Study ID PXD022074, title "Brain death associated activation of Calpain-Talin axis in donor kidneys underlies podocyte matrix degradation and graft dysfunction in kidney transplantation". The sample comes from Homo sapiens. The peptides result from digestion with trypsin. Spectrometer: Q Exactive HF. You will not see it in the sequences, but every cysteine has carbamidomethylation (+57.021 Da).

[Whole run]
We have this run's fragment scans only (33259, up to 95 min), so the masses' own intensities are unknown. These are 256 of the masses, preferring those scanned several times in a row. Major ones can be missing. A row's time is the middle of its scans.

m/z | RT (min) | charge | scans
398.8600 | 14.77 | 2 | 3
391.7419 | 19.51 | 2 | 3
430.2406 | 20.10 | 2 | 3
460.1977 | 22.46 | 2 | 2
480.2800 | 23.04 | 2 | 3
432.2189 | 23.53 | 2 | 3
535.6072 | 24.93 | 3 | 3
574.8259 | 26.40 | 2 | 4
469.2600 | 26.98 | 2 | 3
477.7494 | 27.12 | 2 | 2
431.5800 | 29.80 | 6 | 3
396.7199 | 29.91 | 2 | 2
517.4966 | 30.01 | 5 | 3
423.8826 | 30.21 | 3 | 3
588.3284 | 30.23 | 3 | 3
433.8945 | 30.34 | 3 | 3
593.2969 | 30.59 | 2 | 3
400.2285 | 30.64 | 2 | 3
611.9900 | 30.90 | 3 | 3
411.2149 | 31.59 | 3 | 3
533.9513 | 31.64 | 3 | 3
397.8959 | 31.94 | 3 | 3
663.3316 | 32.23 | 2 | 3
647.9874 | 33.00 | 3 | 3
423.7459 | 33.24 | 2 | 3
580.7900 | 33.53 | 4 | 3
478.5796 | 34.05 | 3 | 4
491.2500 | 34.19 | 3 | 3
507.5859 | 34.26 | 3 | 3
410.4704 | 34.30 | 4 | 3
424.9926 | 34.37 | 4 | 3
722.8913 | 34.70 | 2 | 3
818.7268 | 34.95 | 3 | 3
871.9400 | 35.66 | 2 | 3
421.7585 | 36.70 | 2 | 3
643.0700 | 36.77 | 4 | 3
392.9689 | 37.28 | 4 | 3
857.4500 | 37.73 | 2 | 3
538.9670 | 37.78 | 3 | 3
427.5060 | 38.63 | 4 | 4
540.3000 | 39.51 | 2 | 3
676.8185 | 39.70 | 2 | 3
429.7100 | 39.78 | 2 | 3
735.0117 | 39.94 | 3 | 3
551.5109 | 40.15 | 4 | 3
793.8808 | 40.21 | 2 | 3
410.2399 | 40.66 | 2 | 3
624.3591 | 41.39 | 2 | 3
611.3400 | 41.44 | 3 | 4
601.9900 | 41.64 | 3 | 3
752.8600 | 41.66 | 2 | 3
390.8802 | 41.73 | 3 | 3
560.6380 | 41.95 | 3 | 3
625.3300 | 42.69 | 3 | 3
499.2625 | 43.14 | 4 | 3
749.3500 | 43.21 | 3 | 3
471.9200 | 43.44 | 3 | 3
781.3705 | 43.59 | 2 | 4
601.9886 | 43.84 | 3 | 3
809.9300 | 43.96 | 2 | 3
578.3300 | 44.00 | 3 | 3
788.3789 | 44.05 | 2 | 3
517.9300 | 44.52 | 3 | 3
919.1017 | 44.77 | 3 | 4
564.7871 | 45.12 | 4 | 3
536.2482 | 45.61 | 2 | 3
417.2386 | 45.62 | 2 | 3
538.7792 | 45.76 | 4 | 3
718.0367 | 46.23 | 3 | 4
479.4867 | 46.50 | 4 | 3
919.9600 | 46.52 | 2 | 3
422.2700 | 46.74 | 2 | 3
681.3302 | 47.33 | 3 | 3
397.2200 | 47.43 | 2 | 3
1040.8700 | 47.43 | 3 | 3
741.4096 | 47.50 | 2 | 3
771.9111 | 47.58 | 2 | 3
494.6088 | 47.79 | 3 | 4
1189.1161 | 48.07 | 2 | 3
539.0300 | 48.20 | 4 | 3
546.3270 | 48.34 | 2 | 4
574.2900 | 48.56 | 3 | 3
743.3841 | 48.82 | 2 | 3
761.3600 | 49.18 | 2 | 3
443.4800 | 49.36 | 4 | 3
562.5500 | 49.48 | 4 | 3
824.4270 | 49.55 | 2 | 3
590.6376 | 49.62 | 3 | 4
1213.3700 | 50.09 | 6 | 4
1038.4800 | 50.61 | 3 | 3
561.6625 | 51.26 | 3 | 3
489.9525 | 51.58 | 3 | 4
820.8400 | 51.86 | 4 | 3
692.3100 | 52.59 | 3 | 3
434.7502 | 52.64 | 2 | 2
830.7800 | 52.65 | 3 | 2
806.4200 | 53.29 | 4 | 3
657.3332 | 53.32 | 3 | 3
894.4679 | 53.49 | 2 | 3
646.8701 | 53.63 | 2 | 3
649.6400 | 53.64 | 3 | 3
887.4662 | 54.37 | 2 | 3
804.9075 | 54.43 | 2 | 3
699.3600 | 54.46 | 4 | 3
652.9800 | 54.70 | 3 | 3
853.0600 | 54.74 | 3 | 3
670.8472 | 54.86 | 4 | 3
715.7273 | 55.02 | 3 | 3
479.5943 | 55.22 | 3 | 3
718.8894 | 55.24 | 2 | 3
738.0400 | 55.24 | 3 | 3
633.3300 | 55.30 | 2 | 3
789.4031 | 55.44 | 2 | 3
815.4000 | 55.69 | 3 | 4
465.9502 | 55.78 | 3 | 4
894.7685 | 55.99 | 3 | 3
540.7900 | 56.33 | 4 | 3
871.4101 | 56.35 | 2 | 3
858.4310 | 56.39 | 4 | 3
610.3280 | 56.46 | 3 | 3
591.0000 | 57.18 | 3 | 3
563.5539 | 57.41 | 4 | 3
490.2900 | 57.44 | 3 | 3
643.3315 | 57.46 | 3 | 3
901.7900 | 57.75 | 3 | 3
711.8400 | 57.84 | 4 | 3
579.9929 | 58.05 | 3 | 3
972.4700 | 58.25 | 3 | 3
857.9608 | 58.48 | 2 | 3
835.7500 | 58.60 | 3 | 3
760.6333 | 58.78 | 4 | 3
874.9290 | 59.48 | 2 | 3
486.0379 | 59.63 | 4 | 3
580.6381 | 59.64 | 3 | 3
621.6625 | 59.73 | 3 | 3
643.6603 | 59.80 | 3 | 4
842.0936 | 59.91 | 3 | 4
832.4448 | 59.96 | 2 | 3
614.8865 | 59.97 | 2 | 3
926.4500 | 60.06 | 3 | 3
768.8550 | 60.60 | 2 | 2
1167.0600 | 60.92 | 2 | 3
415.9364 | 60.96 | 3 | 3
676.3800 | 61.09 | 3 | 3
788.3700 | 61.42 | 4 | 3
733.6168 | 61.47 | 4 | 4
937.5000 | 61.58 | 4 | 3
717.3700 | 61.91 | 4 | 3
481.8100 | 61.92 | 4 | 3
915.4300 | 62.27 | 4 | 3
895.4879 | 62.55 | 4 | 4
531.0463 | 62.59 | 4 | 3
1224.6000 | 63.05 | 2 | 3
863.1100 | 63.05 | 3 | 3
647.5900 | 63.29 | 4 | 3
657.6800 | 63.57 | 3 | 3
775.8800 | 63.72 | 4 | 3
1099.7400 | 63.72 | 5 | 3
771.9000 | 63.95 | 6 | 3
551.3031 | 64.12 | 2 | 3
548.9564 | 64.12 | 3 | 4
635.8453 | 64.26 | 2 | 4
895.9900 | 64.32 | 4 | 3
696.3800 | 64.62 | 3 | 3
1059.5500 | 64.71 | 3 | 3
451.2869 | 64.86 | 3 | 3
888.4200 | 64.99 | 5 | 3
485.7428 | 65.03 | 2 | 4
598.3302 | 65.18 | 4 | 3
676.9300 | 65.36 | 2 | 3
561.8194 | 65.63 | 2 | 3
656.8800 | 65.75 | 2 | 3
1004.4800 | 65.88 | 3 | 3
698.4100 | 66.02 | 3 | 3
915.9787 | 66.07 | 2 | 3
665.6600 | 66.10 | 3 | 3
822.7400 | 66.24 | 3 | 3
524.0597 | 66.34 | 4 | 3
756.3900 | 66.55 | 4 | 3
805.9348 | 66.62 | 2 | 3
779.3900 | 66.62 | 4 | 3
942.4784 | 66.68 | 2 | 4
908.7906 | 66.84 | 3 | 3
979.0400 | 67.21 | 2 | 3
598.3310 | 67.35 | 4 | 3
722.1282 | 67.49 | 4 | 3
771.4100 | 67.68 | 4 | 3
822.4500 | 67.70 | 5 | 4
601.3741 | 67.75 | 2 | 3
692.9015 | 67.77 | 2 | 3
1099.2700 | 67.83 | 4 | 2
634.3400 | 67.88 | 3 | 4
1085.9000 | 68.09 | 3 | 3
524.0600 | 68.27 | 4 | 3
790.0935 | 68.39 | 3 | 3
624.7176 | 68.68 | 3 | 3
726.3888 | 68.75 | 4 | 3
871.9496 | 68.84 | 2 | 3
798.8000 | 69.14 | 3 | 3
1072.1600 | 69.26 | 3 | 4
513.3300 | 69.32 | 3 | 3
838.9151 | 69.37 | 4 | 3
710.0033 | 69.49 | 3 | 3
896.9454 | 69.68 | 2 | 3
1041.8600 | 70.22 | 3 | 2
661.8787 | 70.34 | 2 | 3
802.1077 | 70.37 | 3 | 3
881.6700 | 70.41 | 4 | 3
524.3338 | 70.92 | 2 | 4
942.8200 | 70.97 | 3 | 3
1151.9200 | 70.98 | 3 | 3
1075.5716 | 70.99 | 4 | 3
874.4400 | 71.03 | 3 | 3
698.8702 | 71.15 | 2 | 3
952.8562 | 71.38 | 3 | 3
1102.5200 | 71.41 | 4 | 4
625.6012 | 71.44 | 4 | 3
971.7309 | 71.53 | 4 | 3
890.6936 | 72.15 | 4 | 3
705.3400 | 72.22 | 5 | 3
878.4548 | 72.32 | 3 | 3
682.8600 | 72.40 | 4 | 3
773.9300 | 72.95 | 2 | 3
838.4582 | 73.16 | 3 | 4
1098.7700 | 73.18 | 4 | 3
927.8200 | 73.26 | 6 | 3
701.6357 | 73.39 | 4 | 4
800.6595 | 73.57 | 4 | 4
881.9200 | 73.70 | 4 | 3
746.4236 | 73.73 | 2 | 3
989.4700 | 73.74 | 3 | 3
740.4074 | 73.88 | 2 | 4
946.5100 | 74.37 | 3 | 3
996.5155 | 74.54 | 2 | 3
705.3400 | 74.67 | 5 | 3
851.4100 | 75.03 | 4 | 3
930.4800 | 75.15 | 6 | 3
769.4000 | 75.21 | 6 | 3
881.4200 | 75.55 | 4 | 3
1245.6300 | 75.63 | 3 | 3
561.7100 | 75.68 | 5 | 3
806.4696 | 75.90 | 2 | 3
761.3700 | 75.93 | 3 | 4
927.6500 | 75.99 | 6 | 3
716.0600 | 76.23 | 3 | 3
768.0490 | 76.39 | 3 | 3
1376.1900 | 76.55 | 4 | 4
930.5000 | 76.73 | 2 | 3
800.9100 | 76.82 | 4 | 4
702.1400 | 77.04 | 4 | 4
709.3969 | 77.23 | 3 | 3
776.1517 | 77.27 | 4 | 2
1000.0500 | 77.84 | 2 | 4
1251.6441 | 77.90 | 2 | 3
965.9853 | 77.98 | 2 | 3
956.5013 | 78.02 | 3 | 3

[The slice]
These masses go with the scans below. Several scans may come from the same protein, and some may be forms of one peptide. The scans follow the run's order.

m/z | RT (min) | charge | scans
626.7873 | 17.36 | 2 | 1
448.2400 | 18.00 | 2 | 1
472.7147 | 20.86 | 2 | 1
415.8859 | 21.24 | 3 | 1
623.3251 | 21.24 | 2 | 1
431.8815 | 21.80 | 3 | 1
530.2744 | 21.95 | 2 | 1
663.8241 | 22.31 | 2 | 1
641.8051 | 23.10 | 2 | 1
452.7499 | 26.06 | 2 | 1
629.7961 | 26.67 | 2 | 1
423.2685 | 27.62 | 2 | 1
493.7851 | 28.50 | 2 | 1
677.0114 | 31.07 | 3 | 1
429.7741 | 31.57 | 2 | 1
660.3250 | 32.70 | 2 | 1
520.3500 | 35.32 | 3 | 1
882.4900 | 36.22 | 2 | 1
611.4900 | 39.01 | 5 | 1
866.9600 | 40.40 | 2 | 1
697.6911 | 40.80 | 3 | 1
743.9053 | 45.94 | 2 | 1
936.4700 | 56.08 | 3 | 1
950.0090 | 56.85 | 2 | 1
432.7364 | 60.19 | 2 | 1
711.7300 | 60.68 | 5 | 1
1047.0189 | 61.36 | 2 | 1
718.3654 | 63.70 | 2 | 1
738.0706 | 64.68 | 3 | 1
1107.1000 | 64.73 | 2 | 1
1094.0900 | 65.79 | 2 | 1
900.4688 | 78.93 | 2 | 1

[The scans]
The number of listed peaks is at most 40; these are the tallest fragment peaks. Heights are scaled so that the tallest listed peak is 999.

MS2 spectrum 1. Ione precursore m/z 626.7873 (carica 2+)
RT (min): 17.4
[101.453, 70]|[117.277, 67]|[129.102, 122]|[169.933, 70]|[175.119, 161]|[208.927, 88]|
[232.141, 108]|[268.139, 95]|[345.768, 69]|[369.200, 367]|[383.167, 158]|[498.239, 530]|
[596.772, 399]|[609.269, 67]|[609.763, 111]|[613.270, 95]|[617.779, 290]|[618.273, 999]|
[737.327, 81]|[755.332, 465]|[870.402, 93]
Candidates, best first:
- [Gln->pyro-Glu]-QRDEKDEHGR 0.99
Identified fragments: 175.119 (y1) | 232.141 (y2) | 268.139 (b2) | 369.200 (y3) | 383.167 (b3) | 498.239 (y4) | 613.270 (y5) | 617.779 (precursor-H2O^2) | 618.273 (precursor-NH3^2) | 737.327 (b6-H2O) | 755.332 (b6) | 870.402 (y7)

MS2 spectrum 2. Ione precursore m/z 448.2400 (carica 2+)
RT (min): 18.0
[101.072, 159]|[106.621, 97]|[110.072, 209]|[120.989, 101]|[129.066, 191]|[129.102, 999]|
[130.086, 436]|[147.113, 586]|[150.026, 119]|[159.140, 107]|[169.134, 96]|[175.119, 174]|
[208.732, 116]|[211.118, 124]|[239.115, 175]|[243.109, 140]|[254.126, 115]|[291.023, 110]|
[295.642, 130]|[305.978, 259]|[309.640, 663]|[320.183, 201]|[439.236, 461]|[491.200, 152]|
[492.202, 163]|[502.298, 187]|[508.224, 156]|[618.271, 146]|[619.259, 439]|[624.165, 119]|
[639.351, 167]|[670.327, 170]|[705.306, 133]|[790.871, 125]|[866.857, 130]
Candidates, best first:
- QQHNQLK 0.85
Identified fragments: 101.072 (a1) | 110.072 (immonium H) | 129.102 (y1-H2O) | 130.086 (y1-NH3) | 147.113 (y1) | 239.115 (b2-H2O) | 243.109 (internal NQ) | 309.640 (b5-H2O^2) | 320.183 (y5^2) | 439.236 (precursor-H2O^2) | 491.200 (b4-NH3) | 502.298 (y4) | 508.224 (b4) | 618.271 (b5-H2O) | 619.259 (b5-NH3) | 639.351 (y5)

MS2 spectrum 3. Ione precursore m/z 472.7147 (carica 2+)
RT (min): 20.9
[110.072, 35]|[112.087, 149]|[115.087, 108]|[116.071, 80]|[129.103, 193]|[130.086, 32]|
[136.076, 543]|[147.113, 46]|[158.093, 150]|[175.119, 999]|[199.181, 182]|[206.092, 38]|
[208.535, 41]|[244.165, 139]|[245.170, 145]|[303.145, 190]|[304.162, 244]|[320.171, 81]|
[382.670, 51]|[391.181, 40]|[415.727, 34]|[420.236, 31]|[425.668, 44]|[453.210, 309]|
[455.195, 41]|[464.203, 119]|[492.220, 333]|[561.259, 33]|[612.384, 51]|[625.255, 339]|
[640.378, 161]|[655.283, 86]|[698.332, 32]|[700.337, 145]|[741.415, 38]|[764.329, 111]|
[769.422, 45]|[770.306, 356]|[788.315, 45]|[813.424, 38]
Candidates, best first:
- YRGDYDR 0.98
Identified fragments: 112.087 (immonium R-NH3) | 136.076 (immonium Y) | 158.093 (y1-NH3) | 175.119 (y1) | 303.145 (b2-NH3) | 320.171 (b2) | 382.670 (y6-NH3^2) | 391.181 (y6^2) | 453.210 (y3) | 464.203 (precursor-NH3^2) | 492.220 (b4) | 625.255 (y5) | 655.283 (b5) | 764.329 (y6-NH3) | 770.306 (b6)

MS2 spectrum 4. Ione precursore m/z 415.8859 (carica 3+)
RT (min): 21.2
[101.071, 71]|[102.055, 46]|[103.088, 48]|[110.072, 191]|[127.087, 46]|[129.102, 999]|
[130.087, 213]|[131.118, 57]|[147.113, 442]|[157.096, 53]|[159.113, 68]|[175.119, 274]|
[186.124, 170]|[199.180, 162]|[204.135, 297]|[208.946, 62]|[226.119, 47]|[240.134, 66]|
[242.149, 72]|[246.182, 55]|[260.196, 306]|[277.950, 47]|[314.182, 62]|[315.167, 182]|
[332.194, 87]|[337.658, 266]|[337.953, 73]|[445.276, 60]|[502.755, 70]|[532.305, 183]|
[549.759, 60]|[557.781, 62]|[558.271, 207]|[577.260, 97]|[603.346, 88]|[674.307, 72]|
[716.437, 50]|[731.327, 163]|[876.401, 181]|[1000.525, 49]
Candidates, best first:
- LQKDNDSLQGK 0.99
Identified fragments: 101.071 (immonium Q) | 129.102 (y1-H2O) | 130.087 (y1-NH3) | 147.113 (y1) | 186.124 (y2-H2O) | 204.135 (y2) | 242.149 (b2) | 314.182 (y3-H2O) | 315.167 (y3-NH3) | 332.194 (y3) | 445.276 (y4) | 502.755 (y9^2) | 532.305 (y5) | 557.781 (y10-H2O^2) | 558.271 (y10-NH3^2) | 876.401 (y8)

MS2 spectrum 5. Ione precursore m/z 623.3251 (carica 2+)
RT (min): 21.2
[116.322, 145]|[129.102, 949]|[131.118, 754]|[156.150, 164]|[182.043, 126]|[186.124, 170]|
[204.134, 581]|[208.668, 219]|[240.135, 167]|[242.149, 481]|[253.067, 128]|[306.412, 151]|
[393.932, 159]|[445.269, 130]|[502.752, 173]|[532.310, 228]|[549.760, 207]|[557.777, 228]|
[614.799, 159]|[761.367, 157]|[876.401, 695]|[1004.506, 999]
Same neutral mass as scan 4, at another charge and at about the same time. The peaks in common include that scan's b2, y2, y4, y5, y8 and y9^2.
Candidates, best first:
- LQKDNDSLQGK 0.99
Identified fragments: 129.102 (y1-H2O) | 186.124 (y2-H2O) | 204.134 (y2) | 242.149 (b2) | 445.269 (y4) | 502.752 (y9^2) | 532.310 (y5) | 557.777 (y10-H2O^2) | 761.367 (y7) | 876.401 (y8) | 1004.506 (y9)

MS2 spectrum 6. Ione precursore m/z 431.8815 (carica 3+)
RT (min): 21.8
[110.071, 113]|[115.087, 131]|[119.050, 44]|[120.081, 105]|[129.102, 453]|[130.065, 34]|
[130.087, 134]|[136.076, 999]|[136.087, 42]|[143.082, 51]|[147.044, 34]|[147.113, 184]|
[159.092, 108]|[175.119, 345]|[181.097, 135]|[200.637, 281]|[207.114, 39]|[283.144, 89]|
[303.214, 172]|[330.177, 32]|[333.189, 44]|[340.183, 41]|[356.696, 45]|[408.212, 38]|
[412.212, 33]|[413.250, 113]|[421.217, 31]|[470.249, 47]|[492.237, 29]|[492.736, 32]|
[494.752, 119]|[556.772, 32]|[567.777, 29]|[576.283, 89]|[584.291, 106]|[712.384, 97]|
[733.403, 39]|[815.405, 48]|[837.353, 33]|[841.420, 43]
Candidates, best first:
- AAYFEKNHGTR 0.99
Identified fragments: 110.071 (immonium H) | 115.087 (a2) | 120.081 (immonium F) | 136.076 (immonium Y) | 143.082 (b2) | 175.119 (y1) | 333.189 (y3) | 356.696 (y6^2) | 412.212 (y7-H2O^2) | 421.217 (y7^2) | 470.249 (y4) | 494.752 (y8^2) | 576.283 (y9^2) | 584.291 (y5) | 712.384 (y6) | 841.420 (y7)

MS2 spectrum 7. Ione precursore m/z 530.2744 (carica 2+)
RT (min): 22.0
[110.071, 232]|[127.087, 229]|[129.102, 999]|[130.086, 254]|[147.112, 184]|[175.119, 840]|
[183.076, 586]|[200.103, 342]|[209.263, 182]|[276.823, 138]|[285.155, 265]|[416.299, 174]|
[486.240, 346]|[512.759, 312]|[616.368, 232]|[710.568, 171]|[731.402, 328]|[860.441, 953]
Candidates, best first:
- AQEDAEKLR 0.99
Identified fragments: 175.119 (y1) | 183.076 (b2-NH3) | 200.103 (b2) | 416.299 (y3) | 486.240 (y8-NH3^2) | 616.368 (y5) | 731.402 (y6) | 860.441 (y7)

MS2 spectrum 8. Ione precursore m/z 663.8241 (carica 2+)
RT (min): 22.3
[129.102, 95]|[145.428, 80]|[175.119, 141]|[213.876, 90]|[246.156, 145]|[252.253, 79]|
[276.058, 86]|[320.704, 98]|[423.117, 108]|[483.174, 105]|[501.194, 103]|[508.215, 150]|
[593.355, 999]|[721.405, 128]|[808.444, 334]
Candidates, best first:
- ESSNTSQPHLAR 0.90
Identified fragments: 175.119 (y1) | 246.156 (y2) | 501.194 (b5-H2O) | 593.355 (y5) | 721.405 (y6) | 808.444 (y7)

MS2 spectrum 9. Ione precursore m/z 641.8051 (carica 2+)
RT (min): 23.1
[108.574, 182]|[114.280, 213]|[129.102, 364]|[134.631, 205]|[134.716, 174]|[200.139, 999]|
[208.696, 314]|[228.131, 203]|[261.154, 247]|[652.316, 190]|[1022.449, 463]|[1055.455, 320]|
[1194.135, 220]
Candidates, best first:
- NLSYGRDTDNK 0.60
Identified fragments: 129.102 (y1-H2O) | 200.139 (a2) | 228.131 (b2) | 261.154 (y2) | 1022.449 (b9) | 1055.455 (y9)

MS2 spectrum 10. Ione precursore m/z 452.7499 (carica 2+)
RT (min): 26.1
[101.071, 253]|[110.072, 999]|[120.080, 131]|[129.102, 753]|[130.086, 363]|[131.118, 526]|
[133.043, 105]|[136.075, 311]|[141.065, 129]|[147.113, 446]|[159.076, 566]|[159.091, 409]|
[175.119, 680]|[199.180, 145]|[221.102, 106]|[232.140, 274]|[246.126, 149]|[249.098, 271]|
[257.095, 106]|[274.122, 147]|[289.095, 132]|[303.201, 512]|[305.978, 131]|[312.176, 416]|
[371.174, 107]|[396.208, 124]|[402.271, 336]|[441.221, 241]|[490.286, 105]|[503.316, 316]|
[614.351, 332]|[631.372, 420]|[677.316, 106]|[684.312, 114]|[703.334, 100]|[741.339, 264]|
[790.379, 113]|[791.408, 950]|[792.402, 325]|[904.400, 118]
Candidates, best first:
- ICQTVGVK 0.99
Identified fragments: 101.071 (immonium Q) | 129.102 (y1-H2O) | 130.086 (y1-NH3) | 133.043 (immonium C(cam)) | 147.113 (y1) | 246.126 (a2) | 274.122 (b2) | 303.201 (y3) | 396.208 (y7^2) | 402.271 (y4) | 503.316 (y5) | 614.351 (y6-NH3) | 631.372 (y6) | 791.408 (y7)

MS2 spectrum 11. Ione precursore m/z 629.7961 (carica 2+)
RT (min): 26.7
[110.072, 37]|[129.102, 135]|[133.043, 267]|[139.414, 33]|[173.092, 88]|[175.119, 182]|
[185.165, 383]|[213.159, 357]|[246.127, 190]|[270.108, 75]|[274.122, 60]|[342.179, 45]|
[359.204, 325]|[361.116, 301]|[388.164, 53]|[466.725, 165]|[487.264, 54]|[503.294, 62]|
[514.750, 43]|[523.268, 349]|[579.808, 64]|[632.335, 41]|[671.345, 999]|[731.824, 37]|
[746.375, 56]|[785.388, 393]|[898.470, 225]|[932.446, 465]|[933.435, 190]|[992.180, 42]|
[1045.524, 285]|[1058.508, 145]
Candidates, best first:
- AECLNPSQPSR 0.99
Identified fragments: 133.043 (immonium C(cam)) | 173.092 (a2) | 175.119 (y1) | 246.127 (internal CL-CO) | 274.122 (internal CL) | 342.179 (y3-NH3) | 359.204 (y3) | 361.116 (b3) | 388.164 (internal CLN) | 487.264 (y4) | 671.345 (y6) | 785.388 (y7) | 898.470 (y8) | 1058.508 (y9)
Looks chimeric with: VLIGENEKAER, charge 2, m/z 629.34; its peaks: 213.159 (b2) | 503.294 (y4) | 632.335 (y5) | 746.375 (y6) | 932.446 (y8) | 1045.524 (y9)

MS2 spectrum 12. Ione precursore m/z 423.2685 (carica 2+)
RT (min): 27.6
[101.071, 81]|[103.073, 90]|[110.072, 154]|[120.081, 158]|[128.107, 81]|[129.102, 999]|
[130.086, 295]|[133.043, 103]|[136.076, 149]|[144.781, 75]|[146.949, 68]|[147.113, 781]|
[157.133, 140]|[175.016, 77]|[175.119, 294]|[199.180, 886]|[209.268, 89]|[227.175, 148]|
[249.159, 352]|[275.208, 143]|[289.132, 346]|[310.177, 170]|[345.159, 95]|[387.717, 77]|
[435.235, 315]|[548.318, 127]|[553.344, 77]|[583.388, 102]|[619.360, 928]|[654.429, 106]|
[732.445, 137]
Candidates, best first:
- LLALCKK 0.99
Identified fragments: 129.102 (y1-H2O) | 130.086 (y1-NH3) | 133.043 (immonium C(cam)) | 147.113 (y1) | 199.180 (a2) | 227.175 (b2) | 275.208 (y2) | 289.132 (internal CK) | 310.177 (y5^2) | 345.159 (internal ALC) | 435.235 (y3) | 548.318 (y4) | 619.360 (y5) | 732.445 (y6)

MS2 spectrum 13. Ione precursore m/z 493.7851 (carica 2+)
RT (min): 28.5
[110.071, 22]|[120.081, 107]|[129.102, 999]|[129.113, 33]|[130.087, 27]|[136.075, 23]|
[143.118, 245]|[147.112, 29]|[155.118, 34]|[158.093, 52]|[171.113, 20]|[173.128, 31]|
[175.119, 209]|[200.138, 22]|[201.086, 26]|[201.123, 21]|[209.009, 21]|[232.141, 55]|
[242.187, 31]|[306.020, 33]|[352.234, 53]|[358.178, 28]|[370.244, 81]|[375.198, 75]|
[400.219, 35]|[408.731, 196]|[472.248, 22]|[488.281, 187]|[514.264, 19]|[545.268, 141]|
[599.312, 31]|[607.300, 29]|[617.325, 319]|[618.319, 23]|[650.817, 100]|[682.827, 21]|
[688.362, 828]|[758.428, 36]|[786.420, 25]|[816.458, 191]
Candidates, best first:
- GLKAELAER 0.99
Identified fragments: 129.113 (immonium R) | 143.118 (a2) | 158.093 (y1-NH3) | 171.113 (b2) | 175.119 (y1) | 200.138 (internal KA) | 201.086 (internal AE) | 242.187 (internal LK) | 352.234 (b4-H2O) | 370.244 (b4) | 375.198 (y3) | 400.219 (y7-NH3^2) | 408.731 (y7^2) | 488.281 (y4) | 599.312 (y5-H2O) | 617.325 (y5) | 688.362 (y6) | 816.458 (y7)

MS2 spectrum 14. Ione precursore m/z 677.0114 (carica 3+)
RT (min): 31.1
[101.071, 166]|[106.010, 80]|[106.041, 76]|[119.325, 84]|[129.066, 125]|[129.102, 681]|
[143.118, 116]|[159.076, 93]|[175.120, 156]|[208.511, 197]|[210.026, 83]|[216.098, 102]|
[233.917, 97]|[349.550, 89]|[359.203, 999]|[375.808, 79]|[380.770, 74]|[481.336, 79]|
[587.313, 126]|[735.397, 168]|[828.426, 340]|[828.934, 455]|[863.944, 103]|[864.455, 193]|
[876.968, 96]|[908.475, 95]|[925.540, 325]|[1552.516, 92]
Candidates, best first:
- GASSAGEASEKEPLKLDPSR 0.90
Identified fragments: 101.071 (a2) | 129.066 (b2) | 159.076 (internal AS) | 175.120 (y1) | 216.098 (b3) | 359.203 (y3) | 587.313 (y5) | 735.397 (y13^2) | 828.426 (y15^2) | 828.934 (y15^2 iso1) | 863.944 (y16^2) | 925.540 (y8)

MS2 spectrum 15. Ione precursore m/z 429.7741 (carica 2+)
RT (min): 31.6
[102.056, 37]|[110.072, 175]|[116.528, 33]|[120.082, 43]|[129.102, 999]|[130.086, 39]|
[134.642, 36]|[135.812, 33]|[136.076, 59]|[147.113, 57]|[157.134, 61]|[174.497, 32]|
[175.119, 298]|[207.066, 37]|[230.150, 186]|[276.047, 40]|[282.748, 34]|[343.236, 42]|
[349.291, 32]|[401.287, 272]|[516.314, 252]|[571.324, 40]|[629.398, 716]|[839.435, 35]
Candidates, best first:
- TKIDIIR 0.85
Identified fragments: 175.119 (y1) | 230.150 (b2) | 343.236 (b3) | 401.287 (y3) | 516.314 (y4) | 629.398 (y5)

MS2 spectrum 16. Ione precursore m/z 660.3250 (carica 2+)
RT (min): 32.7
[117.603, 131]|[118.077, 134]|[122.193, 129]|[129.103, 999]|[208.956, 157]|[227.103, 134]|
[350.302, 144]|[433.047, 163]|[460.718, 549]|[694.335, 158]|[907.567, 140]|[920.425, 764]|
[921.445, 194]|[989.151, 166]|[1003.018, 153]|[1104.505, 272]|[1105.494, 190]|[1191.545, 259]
Candidates, best first:
- KSPSPEFSGMPR 0.90
Identified fragments: 227.103 (internal PE) | 460.718 (y8^2) | 694.335 (y6) | 920.425 (y8) | 1104.505 (y10) | 1191.545 (y11)

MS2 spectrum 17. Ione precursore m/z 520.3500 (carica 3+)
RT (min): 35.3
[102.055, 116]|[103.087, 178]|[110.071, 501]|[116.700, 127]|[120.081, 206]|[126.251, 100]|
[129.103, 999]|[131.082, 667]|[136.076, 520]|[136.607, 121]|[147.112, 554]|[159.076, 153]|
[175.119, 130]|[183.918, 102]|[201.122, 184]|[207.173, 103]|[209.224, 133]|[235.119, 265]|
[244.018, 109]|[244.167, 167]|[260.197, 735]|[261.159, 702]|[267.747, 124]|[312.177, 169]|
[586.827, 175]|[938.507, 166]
Candidates, best first: unknown

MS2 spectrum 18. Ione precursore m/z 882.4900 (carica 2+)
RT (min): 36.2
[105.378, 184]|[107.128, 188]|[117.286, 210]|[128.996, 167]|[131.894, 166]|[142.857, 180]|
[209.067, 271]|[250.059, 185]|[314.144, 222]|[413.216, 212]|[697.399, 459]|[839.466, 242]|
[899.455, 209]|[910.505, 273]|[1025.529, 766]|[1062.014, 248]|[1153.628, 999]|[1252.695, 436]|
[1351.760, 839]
Candidates, best first:
- GAGAGVVVKDAAAPSQPLR 0.90
Identified fragments: 314.144 (b5) | 413.216 (b6) | 697.399 (y6) | 839.466 (y8) | 910.505 (y9) | 1025.529 (y10) | 1153.628 (y11) | 1252.695 (y12) | 1351.760 (y13)

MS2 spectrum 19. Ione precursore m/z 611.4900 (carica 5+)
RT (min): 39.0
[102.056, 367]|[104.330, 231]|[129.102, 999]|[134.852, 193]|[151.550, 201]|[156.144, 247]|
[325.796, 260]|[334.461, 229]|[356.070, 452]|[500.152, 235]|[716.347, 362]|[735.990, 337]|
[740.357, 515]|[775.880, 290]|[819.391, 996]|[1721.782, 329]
Candidates, best first: no reliable match

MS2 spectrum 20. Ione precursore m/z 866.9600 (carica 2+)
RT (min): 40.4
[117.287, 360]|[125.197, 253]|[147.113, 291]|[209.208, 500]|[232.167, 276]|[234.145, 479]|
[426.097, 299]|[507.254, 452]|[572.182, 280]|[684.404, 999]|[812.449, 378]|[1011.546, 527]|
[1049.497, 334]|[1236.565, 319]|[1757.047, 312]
Candidates, best first:
- SRDLLVQQASQCLSK 0.90
Identified fragments: 147.113 (y1) | 234.145 (y2) | 507.254 (y4) | 684.404 (b6) | 812.449 (b7) | 1011.546 (b9) | 1049.497 (y9)

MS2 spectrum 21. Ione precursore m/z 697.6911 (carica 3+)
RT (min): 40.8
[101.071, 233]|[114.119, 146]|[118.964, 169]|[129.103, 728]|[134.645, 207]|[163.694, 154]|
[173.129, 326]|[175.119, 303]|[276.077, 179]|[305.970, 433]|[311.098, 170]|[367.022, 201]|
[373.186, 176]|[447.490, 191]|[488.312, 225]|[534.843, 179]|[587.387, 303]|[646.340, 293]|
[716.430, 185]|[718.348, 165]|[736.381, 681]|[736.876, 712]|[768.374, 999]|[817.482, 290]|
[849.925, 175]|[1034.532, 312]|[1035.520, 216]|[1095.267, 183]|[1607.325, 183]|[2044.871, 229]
Candidates, best first:
- VTQNLPM[Oxidation]KEGCTEVSLLR 0.90
Identified fragments: 101.071 (immonium Q) | 173.129 (a2) | 175.119 (y1) | 488.312 (y4) | 587.387 (y5) | 646.340 (y11^2) | 716.430 (y6) | 736.381 (y13-CH4SO^2) | 768.374 (y13^2) | 817.482 (y7) | 1034.532 (y9)

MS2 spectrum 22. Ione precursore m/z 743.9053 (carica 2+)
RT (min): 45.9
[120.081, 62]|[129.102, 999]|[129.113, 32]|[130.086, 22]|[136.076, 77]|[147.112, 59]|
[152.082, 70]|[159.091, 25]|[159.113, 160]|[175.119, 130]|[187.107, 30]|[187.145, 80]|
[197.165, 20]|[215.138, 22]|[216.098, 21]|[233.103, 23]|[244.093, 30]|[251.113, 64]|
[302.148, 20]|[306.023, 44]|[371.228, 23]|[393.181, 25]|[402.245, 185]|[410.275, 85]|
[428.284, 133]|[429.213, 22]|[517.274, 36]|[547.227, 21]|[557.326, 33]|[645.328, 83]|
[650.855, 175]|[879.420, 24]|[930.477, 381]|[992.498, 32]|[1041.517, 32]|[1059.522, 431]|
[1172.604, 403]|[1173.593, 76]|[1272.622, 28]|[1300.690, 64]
Candidates, best first:
- SVKLEWVQDNIR 0.99
Identified fragments: 129.113 (immonium R) | 159.091 (immonium W) | 159.113 (a2) | 175.119 (y1) | 187.107 (b2) | 216.098 (internal QD-CO) | 244.093 (internal QD) | 371.228 (internal KLE) | 402.245 (y3) | 410.275 (b4-H2O) | 428.284 (b4) | 429.213 (internal LEW) | 517.274 (y4) | 557.326 (b5) | 645.328 (y5) | 650.855 (y10^2) | 930.477 (y7) | 1041.517 (y8-H2O) | 1059.522 (y8) | 1172.604 (y9) | 1300.690 (y10)

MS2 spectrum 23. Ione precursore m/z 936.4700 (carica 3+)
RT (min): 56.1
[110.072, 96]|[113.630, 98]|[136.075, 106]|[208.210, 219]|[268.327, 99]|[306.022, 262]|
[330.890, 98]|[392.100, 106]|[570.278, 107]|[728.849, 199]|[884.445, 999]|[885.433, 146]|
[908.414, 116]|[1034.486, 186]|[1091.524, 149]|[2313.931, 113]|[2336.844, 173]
Candidates, best first:
- GNILNLNGAGDPLTPGYPANEYAYRR as its M+1 isotope 0.50
- GN[Deamidated]ILNLNGAGDPLTPGYPANEYAYRR 0.05
Either deamidation, or the instrument picked a heavier isotope.
Identified fragments for the first candidate: 136.075 (immonium Y) | 570.278 (y9^2) | 728.849 (y12^2) | 884.445 (y15^2) | 1034.486 (y19^2) | 1091.524 (y20^2)

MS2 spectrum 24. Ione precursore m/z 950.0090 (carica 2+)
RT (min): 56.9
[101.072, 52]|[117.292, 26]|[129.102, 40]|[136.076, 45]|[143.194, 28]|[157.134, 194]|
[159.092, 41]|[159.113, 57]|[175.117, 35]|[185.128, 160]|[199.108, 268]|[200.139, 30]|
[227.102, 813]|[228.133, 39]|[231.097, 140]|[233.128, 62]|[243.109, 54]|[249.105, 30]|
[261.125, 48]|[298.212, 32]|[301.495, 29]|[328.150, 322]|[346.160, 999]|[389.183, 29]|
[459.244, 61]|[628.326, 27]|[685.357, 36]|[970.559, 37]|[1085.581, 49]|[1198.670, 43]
Candidates, best first:
- AILNDTKLTDINQLPET 0.99
Identified fragments: 101.072 (immonium Q) | 157.134 (a2) | 185.128 (b2) | 199.108 (internal PE-CO) | 200.139 (internal LN-CO) | 227.102 (internal PE) | 228.133 (internal LN) | 231.097 (y2-H2O) | 243.109 (internal NQ) | 249.105 (y2) | 298.212 (b3) | 328.150 (y3-H2O) | 346.160 (y3) | 459.244 (y4) | 628.326 (b6) | 970.559 (b9) | 1085.581 (b10) | 1198.670 (b11)

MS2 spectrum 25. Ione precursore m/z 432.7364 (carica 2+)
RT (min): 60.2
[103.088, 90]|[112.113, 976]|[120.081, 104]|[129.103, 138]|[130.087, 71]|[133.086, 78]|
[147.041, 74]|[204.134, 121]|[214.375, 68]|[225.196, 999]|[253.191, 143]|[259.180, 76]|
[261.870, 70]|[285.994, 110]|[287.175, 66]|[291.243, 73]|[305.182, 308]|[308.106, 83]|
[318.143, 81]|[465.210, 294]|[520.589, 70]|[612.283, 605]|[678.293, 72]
Candidates, best first:
- KTGICASK 0.90
Identified fragments: 129.103 (y1-H2O) | 130.087 (y1-NH3) | 259.180 (a3) | 287.175 (b3) | 305.182 (y3) | 465.210 (y4)

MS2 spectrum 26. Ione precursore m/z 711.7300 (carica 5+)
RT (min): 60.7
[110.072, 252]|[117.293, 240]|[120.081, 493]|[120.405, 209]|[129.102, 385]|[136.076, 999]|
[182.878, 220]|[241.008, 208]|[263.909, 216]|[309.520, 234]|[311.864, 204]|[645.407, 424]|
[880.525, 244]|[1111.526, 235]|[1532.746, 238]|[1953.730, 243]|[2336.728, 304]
Candidates, best first: none found

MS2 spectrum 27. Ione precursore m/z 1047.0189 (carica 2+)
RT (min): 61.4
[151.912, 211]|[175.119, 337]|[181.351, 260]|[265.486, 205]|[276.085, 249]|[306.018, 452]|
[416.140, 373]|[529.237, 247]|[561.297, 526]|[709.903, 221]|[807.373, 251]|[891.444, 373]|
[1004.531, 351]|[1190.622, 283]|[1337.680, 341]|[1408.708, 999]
Candidates, best first:
- NGEDLGVAFWISKDSLADR 0.90
Identified fragments: 175.119 (y1) | 416.140 (b4) | 561.297 (y5) | 891.444 (y8) | 1004.531 (y9) | 1190.622 (y10) | 1337.680 (y11) | 1408.708 (y12)

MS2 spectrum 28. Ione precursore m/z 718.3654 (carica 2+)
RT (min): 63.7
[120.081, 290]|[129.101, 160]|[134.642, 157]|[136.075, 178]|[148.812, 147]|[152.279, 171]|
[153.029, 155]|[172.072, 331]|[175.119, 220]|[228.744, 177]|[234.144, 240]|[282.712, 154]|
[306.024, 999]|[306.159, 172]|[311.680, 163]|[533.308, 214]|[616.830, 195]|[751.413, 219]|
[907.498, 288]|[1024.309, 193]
Compared with scan 27, this peptide measures about 657.31 Da lighter. Shifted by that mass: that scan's y8 to 234.144 (y2 here), y10 to 533.308 (y4 here), y12 to 751.413 (y6 here).
Candidates, best first:
- NGEDLGVAFWISK 0.90
Identified fragments: 120.081 (immonium F) | 129.101 (y1-H2O) | 172.072 (b2) | 234.144 (y2) | 533.308 (y4) | 751.413 (y6) | 907.498 (y8)

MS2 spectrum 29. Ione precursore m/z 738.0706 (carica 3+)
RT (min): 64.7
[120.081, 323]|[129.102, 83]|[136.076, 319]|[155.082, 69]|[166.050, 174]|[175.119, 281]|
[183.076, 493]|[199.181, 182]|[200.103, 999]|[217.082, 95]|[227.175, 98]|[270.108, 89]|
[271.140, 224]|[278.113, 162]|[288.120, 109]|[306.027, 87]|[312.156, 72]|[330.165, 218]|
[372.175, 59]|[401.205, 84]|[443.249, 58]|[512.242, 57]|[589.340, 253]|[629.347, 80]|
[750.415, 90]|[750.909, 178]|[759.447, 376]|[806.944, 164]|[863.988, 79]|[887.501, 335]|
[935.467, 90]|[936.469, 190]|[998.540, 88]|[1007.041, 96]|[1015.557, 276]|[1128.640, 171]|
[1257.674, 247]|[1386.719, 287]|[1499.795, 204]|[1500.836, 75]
Candidates, best first:
- AQASEILLEELQQGLSQAKR 0.99
Identified fragments: 175.119 (y1) | 183.076 (b2-NH3) | 199.181 (internal IL-CO) | 200.103 (b2) | 217.082 (internal SE) | 227.175 (internal IL) | 270.108 (internal ASE-H2O) | 271.140 (b3) | 288.120 (internal ASE) | 312.156 (internal SEI-H2O) | 330.165 (internal SEI) | 372.175 (internal LEE) | 443.249 (internal SEIL) | 589.340 (y5) | 629.347 (y11^2) | 750.415 (y13^2) | 759.447 (y7) | 806.944 (y14^2) | 887.501 (y8) | 998.540 (y9-NH3) | 1007.041 (y18^2) | 1015.557 (y9) | 1128.640 (y10) | 1257.674 (y11) | 1386.719 (y12) | 1499.795 (y13)

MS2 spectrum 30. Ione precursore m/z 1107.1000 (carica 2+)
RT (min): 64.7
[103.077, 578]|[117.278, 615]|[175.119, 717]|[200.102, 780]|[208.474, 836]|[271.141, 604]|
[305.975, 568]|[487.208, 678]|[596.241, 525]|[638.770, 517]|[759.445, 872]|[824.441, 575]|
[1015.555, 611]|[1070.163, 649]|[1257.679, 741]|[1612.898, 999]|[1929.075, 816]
Candidates, best first:
- AQASEILLEELQQGLSQAKR as its M+1 isotope 0.90
Identified fragments: 175.119 (y1) | 200.102 (b2) | 271.141 (b3) | 487.208 (b5) | 759.445 (y7) | 1015.555 (y9) | 1257.679 (y11) | 1612.898 (y14)

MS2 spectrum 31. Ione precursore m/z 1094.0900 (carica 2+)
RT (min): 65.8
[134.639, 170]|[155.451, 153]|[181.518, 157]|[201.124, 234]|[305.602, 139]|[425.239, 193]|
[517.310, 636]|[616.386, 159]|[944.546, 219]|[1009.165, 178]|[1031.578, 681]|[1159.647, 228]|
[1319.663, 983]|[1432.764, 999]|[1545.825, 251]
Candidates, best first:
- SLLEAQLLCQSGGTLVTQLR 0.90
Identified fragments: 201.124 (b2) | 425.239 (b4-H2O) | 517.310 (y4) | 616.386 (y5) | 944.546 (y9) | 1031.578 (y10) | 1159.647 (y11) | 1319.663 (y12) | 1432.764 (y13) | 1545.825 (y14)

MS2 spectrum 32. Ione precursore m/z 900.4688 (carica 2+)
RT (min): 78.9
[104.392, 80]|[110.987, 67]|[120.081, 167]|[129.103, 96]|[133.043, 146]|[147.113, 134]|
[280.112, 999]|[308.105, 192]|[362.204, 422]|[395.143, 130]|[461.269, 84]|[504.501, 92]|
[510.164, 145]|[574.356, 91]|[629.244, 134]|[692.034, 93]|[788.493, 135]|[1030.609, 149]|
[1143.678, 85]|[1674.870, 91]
Candidates, best first:
- CFSDFIELLTLVSQK 0.99
Identified fragments: 120.081 (immonium F) | 129.103 (y1-H2O) | 133.043 (a1) | 147.113 (y1) | 280.112 (a2) | 308.105 (b2) | 362.204 (y3) | 395.143 (b3) | 461.269 (y4) | 510.164 (b4) | 574.356 (y5) | 788.493 (y7) | 1030.609 (y9) | 1143.678 (y10)

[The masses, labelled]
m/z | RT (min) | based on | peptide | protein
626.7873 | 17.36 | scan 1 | [Gln->pyro-Glu]-QRDEKDEHGR | HNRNPUL2
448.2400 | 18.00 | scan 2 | QQHNQLK | RABEP1
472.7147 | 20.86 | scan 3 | YRGDYDR | HNRNPUL2
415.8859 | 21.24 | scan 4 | LQKDNDSLQGK | RABEP1
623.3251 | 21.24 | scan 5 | LQKDNDSLQGK | RABEP1
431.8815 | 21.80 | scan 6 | AAYFEKNHGTR | PRPF6
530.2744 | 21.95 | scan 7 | AQEDAEKLR | RABEP1
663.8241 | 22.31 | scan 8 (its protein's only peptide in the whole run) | ESSNTSQPHLAR | PEX6 (rests on one peptide)
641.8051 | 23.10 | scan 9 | NLSYGRDTDNK (uncertain) | ARVCF, if the peptide is right
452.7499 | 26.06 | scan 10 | ICQTVGVK | TBCD
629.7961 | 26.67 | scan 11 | AECLNPSQPSR | NID1
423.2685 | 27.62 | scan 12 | LLALCKK | TBCD
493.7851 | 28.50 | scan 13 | GLKAELAER | HNRNPUL1
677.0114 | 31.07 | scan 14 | GASSAGEASEKEPLKLDPSR | ARVCF
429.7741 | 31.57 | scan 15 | TKIDIIR | PKN1
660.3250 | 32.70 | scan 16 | KSPSPEFSGMPR | FOLH1 (or a close relative)
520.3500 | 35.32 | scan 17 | unlabelled | -
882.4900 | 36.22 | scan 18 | GAGAGVVVKDAAAPSQPLR | CDHR5
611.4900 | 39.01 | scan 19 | unlabelled | -
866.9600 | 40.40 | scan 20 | SRDLLVQQASQCLSK | HNRNPUL2
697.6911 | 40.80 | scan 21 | VTQNLPM[Oxidation]KEGCTEVSLLR | HNRNPUL2
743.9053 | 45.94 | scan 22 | SVKLEWVQDNIR | PRPF6
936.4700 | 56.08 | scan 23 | GNILNLNGAGDPLTPGYPANEYAYRR as its M+1 isotope (only a guess) | FOLH1, if the peptide is right
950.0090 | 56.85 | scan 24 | AILNDTKLTDINQLPET | RABEP1
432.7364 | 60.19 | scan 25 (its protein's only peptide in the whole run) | KTGICASK | PLA2G4C (rests on one peptide)
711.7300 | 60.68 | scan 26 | unlabelled | -
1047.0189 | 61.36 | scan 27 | NGEDLGVAFWISKDSLADR | HNRNPUL2
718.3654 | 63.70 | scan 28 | NGEDLGVAFWISK | HNRNPUL2
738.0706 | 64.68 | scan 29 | AQASEILLEELQQGLSQAKR | RABEP1
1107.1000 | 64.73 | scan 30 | AQASEILLEELQQGLSQAKR as its M+1 isotope | RABEP1
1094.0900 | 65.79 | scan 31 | SLLEAQLLCQSGGTLVTQLR | CDHR5
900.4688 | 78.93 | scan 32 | CFSDFIELLTLVSQK | SLC7A8

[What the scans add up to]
- Scans 1, 3, 20, 21, 27 and 28: 6 peptides of Heterogeneous nuclear ribonucleoprotein U-like protein 2 (HNRNPUL2, Q1KMD3). These scans cover residues 203-212, 298-315, 379-397, 507-521 and 694-700 of its 747 residues.
- Scans 2, 4, 5, 7, 24, 29 and 30: 5 peptides of Rab GTPase-binding effector protein 1 (RABEP1, Q15276). These scans cover residues 177-185, 271-277, 603-622, 645-655 and 846-862 of its 862 residues.
- Scans 6 and 22: 2 peptides of Pre-mRNA-processing factor 6 (PRPF6, O94906). These scans cover residues 580-590 and 681-692 of its 941 residues.
- Scans 10 and 12: 2 peptides of Tubulin-specific chaperone D (TBCD, Q9BTW9). These scans cover residues 825-832 and 1071-1077 of its 1192 residues.
- Scans 18 and 31: 2 peptides of Cadherin-related family member 5 (CDHR5, Q9HBB8). These scans cover residues 90-109 and 366-384 of its 845 residues.